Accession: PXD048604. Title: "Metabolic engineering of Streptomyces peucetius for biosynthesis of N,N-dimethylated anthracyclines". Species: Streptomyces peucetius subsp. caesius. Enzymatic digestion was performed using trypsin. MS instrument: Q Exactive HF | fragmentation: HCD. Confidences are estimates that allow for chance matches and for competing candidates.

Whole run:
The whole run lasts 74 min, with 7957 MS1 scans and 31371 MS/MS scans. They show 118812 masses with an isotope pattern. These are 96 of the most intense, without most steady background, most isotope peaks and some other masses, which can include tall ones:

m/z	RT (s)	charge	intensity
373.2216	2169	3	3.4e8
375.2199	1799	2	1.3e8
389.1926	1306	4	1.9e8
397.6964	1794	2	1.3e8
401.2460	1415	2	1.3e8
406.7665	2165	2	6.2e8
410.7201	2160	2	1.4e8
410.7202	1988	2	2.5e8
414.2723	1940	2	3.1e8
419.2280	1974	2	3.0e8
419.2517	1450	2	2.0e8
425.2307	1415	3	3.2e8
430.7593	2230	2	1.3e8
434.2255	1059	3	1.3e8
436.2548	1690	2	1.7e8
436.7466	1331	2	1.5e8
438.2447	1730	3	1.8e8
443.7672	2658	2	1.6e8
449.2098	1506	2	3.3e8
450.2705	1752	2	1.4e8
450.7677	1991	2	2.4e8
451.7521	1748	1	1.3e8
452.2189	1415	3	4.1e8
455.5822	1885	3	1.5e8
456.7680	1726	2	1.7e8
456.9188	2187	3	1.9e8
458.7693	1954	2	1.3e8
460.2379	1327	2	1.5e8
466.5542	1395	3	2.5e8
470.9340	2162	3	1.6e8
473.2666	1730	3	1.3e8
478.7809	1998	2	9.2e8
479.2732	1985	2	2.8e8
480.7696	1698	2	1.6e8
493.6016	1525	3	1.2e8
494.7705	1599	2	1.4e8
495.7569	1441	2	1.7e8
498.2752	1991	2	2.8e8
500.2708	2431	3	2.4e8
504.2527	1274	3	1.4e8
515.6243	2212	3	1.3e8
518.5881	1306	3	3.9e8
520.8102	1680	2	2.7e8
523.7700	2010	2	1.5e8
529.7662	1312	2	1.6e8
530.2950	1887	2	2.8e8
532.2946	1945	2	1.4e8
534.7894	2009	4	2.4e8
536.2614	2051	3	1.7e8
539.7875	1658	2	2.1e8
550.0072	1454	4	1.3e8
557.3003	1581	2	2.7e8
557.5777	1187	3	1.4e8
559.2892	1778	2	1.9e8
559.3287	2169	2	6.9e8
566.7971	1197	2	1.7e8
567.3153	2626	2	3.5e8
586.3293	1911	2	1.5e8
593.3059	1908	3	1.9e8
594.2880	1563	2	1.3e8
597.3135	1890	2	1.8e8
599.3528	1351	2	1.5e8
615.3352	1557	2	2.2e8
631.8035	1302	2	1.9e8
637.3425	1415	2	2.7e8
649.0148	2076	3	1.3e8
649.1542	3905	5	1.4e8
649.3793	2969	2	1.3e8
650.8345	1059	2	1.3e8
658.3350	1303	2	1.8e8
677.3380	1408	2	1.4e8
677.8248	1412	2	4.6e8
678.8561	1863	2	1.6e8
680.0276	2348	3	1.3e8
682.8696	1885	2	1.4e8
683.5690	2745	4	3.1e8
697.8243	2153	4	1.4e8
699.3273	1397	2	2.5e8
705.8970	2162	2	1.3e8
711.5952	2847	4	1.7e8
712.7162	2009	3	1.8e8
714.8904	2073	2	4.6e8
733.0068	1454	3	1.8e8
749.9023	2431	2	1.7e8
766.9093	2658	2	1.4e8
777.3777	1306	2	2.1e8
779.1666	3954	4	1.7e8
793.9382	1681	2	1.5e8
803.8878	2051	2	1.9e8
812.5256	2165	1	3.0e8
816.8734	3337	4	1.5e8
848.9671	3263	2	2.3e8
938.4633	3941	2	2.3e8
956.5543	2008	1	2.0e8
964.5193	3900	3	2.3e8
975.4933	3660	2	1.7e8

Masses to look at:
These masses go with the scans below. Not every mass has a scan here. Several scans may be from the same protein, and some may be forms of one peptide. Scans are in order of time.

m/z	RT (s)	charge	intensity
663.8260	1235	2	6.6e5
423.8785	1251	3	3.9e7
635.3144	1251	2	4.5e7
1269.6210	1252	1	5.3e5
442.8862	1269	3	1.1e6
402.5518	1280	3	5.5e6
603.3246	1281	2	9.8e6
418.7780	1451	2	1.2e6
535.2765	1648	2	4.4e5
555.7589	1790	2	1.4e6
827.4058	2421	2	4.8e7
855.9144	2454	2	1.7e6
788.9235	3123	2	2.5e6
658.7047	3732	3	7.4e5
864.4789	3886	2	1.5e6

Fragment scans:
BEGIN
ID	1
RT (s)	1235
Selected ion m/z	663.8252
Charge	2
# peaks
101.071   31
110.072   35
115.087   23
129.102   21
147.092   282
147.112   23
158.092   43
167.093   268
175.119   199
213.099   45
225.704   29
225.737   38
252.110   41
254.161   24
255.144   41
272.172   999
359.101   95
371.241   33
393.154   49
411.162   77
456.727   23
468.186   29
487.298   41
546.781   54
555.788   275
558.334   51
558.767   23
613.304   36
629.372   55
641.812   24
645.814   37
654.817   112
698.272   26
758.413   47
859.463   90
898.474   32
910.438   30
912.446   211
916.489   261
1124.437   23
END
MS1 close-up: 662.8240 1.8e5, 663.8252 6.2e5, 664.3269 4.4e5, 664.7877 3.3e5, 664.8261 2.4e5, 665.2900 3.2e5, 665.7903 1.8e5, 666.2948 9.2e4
Top candidate: unidentified

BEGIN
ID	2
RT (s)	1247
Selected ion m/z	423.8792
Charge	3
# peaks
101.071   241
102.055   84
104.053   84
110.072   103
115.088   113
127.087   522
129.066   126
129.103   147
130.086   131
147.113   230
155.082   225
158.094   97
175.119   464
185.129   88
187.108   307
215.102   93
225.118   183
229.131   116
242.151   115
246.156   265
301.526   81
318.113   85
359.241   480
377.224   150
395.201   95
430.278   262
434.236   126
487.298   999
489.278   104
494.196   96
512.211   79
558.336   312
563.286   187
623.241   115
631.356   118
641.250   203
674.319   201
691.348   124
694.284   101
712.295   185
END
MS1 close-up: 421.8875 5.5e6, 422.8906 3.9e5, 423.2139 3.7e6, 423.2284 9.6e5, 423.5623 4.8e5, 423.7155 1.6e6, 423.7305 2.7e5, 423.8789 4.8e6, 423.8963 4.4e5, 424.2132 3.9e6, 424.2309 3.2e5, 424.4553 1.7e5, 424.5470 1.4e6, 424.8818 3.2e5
Top candidate: TDHGTEAAGALAR (0.99)
From: Helix-turn-helix domain-containing protein (OGH68_12710, A0ABY6I5Z3)
Peak annotations: AG-CO internal 101.07, imm. E 102.06, imm. H 110.07, AG internal 129.07, y1-NH3 158.09, y1 175.12, AL internal 185.13, y2-NH3 229.13, GAL internal 242.15, y2 246.16, y3 359.24, y4 430.28, y5 487.30, b5-H2O 494.20, b5 512.21, y6 558.34, b6-H2O 623.24, b6 641.25, b7-H2O 694.28, b7 712.30

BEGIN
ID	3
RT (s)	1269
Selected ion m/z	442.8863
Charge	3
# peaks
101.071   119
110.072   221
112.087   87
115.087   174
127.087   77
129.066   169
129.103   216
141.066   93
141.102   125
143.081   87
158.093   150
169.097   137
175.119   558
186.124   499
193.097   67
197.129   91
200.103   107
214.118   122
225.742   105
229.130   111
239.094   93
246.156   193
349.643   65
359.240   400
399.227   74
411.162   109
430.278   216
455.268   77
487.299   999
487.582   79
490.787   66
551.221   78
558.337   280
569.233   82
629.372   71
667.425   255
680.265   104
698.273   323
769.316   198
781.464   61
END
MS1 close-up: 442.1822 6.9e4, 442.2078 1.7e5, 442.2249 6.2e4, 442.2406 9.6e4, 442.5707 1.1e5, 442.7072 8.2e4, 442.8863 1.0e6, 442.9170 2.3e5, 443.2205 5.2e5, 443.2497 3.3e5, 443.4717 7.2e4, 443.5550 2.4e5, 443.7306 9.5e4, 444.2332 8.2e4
Against scan 2, the neutral mass is about 57.02 Da heavier. The peaks in common include scan 2's y1, y2, y3, y4, y5 and y6. Moved by the same mass: scan 2's b5 to 569.23, b6 to 698.27, b7 to 769.32.
Top candidate: [+57.0215]-TDHGTEAAGALAR (0.70)
From: Helix-turn-helix domain-containing protein (OGH68_12710, A0ABY6I5Z3), if the peptide is right
Peak annotations: AG-CO internal 101.07, imm. H 110.07, imm. R-NH3 112.09, AA-CO internal 115.09, AG internal 129.07, AA internal 143.08, y1-NH3 158.09, y1 175.12, AAG internal 200.10, y2-NH3 229.13, y2 246.16, b6^2 349.64, y3 359.24, b3 411.16, y4 430.28, y5 487.30, b5-H2O 551.22, y6 558.34, b5 569.23, y7 629.37, b6-H2O 680.27, b6 698.27, b7 769.32

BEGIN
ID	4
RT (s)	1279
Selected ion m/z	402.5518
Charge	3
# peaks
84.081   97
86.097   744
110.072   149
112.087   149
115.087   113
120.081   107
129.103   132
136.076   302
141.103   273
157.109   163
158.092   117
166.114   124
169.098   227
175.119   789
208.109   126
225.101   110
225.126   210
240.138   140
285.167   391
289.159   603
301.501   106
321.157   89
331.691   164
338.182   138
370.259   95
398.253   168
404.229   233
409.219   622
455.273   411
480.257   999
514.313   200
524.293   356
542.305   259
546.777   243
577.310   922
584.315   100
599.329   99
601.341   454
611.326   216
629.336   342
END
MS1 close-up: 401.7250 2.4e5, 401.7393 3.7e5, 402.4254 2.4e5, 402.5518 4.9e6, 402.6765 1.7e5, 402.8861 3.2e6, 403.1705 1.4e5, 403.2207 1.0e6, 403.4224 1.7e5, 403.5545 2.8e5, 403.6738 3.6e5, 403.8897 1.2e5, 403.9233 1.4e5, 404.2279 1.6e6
Top candidate: RQLGSSPAAYR (0.99)
From: Helix-turn-helix domain-containing protein (OGH68_12710, A0ABY6I5Z3)
Peak annotations: imm. L/I 86.10, imm. R-NH3 112.09, imm. Y 136.08, PA-CO internal 141.10, y1-H2O 157.11, y1-NH3 158.09, PA internal 169.10, y1 175.12, b2 285.17, y5^2 289.16, y2-NH3 321.16, y2 338.18, a3 370.26, b3 398.25, y3 409.22, b4 455.27, y4 480.26, a5 514.31, b5-H2O 524.29, b5 542.31, y5 577.31, a6 601.34, b6-H2O 611.33, b6 629.34

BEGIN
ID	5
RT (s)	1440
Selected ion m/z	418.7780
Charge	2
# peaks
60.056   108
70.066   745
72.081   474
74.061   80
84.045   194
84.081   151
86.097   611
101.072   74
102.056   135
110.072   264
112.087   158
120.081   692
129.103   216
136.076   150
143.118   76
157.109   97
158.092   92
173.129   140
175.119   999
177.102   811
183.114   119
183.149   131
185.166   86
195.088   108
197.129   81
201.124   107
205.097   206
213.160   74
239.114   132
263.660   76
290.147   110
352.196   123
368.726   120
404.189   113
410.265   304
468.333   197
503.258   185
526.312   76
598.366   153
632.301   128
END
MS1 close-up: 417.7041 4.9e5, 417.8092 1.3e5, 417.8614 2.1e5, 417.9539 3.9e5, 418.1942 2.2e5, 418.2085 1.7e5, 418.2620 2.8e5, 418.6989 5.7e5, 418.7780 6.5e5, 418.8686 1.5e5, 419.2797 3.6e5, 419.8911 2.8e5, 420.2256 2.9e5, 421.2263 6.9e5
Top candidate: RLVVPPR (0.90)
From: Helix-turn-helix domain-containing protein (OGH68_12710, A0ABY6I5Z3)
Peak annotations: imm. P 70.07, imm. V 72.08, imm. L/I 86.10, imm. R-NH3 112.09, y1-H2O 157.11, y1-NH3 158.09, y1 175.12, y3-NH3 352.20, p-NH3^2 410.27, b4 468.33

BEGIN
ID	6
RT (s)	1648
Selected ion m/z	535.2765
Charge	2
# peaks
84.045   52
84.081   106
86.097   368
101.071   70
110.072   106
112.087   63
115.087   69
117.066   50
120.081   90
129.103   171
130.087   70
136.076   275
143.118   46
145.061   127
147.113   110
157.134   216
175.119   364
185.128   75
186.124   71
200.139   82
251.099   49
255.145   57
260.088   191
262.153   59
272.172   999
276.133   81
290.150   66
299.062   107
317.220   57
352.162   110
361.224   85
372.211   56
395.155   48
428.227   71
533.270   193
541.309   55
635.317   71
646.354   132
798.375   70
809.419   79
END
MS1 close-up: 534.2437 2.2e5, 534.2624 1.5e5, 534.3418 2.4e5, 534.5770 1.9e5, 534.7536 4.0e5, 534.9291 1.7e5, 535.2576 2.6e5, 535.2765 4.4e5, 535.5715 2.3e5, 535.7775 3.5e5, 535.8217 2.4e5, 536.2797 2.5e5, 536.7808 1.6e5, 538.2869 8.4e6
Top candidate: YPSVHVDPR (0.90)
From: Helix-turn-helix domain-containing protein (OGH68_12710, A0ABY6I5Z3)
Peak annotations: imm. H 110.07, imm. R-NH3 112.09, imm. Y 136.08, y1 175.12, y2-NH3 255.15, y2 272.17, HVD internal 352.16, PSVHVD internal 635.32, b7 798.38, y7 809.42

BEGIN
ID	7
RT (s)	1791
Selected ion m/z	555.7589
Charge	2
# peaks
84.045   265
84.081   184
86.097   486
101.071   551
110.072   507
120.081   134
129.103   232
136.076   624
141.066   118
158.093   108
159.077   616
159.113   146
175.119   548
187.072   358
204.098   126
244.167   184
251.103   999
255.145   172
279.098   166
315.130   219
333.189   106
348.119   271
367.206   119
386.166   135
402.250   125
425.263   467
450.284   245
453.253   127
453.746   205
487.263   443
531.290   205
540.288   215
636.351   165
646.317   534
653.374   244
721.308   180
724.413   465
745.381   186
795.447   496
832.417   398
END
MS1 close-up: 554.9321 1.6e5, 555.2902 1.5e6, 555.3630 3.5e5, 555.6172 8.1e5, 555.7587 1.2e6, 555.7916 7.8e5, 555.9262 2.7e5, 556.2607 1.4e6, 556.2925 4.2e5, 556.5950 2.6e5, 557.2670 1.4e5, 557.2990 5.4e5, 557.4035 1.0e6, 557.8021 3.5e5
Top candidate: DYSVDEVAGR (0.99)
From: Helix-turn-helix domain-containing protein (OGH68_12710, A0ABY6I5Z3)
Peak annotations: imm. E-H2O 84.05, imm. Y 136.08, y1-NH3 158.09, y1 175.12, a2 251.10, b2 279.10, b3-H2O 348.12, y4 402.25, y5 531.29, y6 646.32, y7 745.38, y8 832.42

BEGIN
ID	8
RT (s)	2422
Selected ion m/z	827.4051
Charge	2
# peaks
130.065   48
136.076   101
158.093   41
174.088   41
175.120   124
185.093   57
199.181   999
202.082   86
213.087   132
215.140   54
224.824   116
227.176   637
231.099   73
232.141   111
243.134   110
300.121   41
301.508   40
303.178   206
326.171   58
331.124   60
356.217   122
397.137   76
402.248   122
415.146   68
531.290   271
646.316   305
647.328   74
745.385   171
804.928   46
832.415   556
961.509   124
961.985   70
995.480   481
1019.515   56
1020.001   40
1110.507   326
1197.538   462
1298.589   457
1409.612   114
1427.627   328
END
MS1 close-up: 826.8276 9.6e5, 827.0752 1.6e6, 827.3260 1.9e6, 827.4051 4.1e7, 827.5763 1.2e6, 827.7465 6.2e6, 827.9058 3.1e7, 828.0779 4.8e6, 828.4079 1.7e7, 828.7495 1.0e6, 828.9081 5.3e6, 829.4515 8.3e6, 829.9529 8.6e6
Against scan 7, this peptide measures about 543.29 Da heavier. The peaks in common include that scan's y1, y4, y5, y6, y7 and y8.
Top candidate: LLETSDYSVDEVAGR (0.99)
From: Helix-turn-helix domain-containing protein (OGH68_12710, A0ABY6I5Z3)
Peak annotations: imm. Y 136.08, y1-NH3 158.09, y1 175.12, a2 199.18, ET-H2O internal 213.09, LE-CO internal 215.14, b2 227.18, ET internal 231.10, y2 232.14, LE internal 243.13, y3 303.18, b3 356.22, y4 402.25, y5 531.29, y6 646.32, y7 745.39, y8 832.42, y9 995.48, y10 1110.51, y11 1197.54, y12 1298.59, y13-H2O 1409.61, y13 1427.63

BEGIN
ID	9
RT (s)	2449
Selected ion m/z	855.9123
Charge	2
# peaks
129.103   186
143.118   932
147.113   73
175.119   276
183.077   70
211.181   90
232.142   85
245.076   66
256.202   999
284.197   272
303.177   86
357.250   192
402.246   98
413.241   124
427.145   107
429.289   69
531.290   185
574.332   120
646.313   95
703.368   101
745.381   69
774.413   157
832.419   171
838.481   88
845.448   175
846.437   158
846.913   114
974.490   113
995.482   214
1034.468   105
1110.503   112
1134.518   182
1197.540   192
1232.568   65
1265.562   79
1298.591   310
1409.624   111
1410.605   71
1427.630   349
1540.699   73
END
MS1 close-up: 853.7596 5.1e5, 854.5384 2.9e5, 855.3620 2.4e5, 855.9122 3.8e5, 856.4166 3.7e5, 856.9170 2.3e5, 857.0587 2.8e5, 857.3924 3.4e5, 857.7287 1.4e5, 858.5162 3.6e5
Compared with scan 8, this peptide measures about 57.01 Da heavier. Recurring here: that scan's y6, y7, y8, y9, y10, y11, y12 and y13. Shifted by that mass: that scan's b2 to 284.20, b3 to 413.24.
Top candidate: [+57.0215]-LLETSDYSVDEVAGR (0.80)
From: Helix-turn-helix domain-containing protein (OGH68_12710, A0ABY6I5Z3), if the peptide is right
Peak annotations: a1 143.12, y1 175.12, y2 232.14, DE internal 245.08, a2 256.20, b2 284.20, y3 303.18, y4 402.25, b3 413.24, y5 531.29, y6 646.31, y7 745.38, y8 832.42, p-H2O^2 846.91, y9 995.48, y10 1110.50, y11 1197.54, y12 1298.59, y13-H2O 1409.62, y13-NH3 1410.61, y13 1427.63, y14 1540.70

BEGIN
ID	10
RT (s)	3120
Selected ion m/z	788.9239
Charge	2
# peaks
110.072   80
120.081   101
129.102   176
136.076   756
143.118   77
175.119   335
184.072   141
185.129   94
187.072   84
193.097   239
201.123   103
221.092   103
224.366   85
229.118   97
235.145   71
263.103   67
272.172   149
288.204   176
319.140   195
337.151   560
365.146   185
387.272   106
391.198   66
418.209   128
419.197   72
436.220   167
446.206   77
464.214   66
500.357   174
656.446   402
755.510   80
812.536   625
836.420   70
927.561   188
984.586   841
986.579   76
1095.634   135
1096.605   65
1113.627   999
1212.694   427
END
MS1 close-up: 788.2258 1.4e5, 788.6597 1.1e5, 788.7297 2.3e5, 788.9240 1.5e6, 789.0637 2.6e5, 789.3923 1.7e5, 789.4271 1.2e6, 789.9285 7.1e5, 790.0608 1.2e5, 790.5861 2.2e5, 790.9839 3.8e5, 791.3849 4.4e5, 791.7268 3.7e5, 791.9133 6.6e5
Top candidate: GSGYVEGDGVGVLVLR (0.99)
Peak annotations: imm. Y 136.08, y1 175.12, b3-H2O 184.07, EG internal 187.07, GY-CO internal 193.10, VE-CO internal 201.12, GY internal 221.09, VE internal 229.12, y2 288.20, a4 337.15, b4 365.15, y3 387.27, a5 436.22, b5-H2O 446.21, b5 464.21, y4 500.36, y6 656.45, y7 755.51, y8 812.54, y9 927.56, y10 984.59, y11-NH3 1096.61, y11 1113.63, y12 1212.69

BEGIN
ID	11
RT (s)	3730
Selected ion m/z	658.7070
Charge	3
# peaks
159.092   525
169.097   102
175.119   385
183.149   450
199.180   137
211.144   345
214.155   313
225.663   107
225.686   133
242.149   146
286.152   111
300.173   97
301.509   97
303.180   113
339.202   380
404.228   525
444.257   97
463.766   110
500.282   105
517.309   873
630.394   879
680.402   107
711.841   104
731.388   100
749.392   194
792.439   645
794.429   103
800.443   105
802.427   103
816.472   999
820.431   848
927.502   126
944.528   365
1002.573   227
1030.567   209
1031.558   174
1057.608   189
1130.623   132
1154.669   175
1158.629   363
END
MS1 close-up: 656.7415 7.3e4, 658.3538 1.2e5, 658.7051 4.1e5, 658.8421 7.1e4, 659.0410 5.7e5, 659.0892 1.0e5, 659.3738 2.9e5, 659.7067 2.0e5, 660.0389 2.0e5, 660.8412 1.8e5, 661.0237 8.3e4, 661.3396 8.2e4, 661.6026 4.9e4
Top candidate: FRSLTGSAPLQWLITQR (0.99)
From: Helix-turn-helix domain-containing protein (OGH68_12710, A0ABY6I5Z3)
Peak annotations: imm. W 159.09, AP internal 169.10, y1 175.12, PL-CO internal 183.15, PL internal 211.14, LQ-CO internal 214.16, LQ internal 242.15, y2-NH3 286.15, WL internal 300.17, y2 303.18, PLQ internal 339.20, y3 404.23, y7-H2O^2 463.77, y4-NH3 500.28, y4 517.31, y5 630.39, b7-H2O 731.39, b7 749.39, y14^2 792.44, b8-H2O 802.43, y6 816.47, b8 820.43, y7-NH3 927.50, y7 944.53, a10 1002.57, b10 1030.57, y8 1057.61, y9 1154.67, b11 1158.63

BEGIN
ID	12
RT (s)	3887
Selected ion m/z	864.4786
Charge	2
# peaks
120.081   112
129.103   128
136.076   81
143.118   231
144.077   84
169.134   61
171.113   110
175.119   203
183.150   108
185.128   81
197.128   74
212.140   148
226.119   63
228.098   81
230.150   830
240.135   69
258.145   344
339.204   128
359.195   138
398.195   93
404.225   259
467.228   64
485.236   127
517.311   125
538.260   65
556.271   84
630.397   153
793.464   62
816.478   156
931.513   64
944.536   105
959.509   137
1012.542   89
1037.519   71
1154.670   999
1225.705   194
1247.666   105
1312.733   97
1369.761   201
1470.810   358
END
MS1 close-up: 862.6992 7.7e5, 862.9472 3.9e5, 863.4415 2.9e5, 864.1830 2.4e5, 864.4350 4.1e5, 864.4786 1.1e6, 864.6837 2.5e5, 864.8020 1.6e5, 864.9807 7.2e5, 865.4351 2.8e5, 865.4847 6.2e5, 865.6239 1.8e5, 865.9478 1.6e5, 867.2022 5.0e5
Compared with scan 11, this peptide measures about 246.16 Da lighter. The peaks in common include that scan's y1, y3, y4, y5, y6, y7 and y9.
Top candidate: [+57.0215]-SLTGSAPLQWLITQR (0.60)
From: Helix-turn-helix domain-containing protein (OGH68_12710, A0ABY6I5Z3), if the peptide is right
Peak annotations: y1 175.12, a2 230.15, b2-H2O 240.14, b2 258.15, PLQ internal 339.20, b3 359.20, y3 404.23, b5-H2O 485.24, y4 517.31, b6-H2O 556.27, y5 630.40, y6 816.48, y7 944.54, y9 1154.67, y10 1225.71, y11 1312.73, y12 1369.76, y13 1470.81

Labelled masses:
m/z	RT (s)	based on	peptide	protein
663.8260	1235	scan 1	unassigned	-
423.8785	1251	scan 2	TDHGTEAAGALAR	Helix-turn-helix domain-containing protein (A0ABY6I5Z3)
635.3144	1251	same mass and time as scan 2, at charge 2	TDHGTEAAGALAR	Helix-turn-helix domain-containing protein (A0ABY6I5Z3)
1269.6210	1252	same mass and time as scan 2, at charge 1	TDHGTEAAGALAR	Helix-turn-helix domain-containing protein (A0ABY6I5Z3)
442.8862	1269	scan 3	[+57.0215]-TDHGTEAAGALAR (uncertain)	Helix-turn-helix domain-containing protein (A0ABY6I5Z3), if the peptide is right
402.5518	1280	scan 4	RQLGSSPAAYR	Helix-turn-helix domain-containing protein (A0ABY6I5Z3)
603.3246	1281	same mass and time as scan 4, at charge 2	RQLGSSPAAYR	Helix-turn-helix domain-containing protein (A0ABY6I5Z3)
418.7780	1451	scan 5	RLVVPPR	Helix-turn-helix domain-containing protein (A0ABY6I5Z3)
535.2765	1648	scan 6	YPSVHVDPR	Helix-turn-helix domain-containing protein (A0ABY6I5Z3)
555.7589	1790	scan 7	DYSVDEVAGR	Helix-turn-helix domain-containing protein (A0ABY6I5Z3)
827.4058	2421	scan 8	LLETSDYSVDEVAGR	Helix-turn-helix domain-containing protein (A0ABY6I5Z3)
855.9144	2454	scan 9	[+57.0215]-LLETSDYSVDEVAGR (uncertain)	Helix-turn-helix domain-containing protein (A0ABY6I5Z3), if the peptide is right
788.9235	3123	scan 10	GSGYVEGDGVGVLVLR	-
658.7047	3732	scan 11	FRSLTGSAPLQWLITQR	Helix-turn-helix domain-containing protein (A0ABY6I5Z3)
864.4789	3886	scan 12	[+57.0215]-SLTGSAPLQWLITQR (uncertain)	Helix-turn-helix domain-containing protein (A0ABY6I5Z3), if the peptide is right

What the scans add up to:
- Scans 2, 4, 5, 6, 7, 8 and 11: 7 peptides of Helix-turn-helix domain-containing protein (OGH68_12710, A0ABY6I5Z3). These scans cover residues 155-163, 191-210, 267-283, 290-304 and 319-329 of its 400 residues. Scans 3, 9 and 12 may belong here too.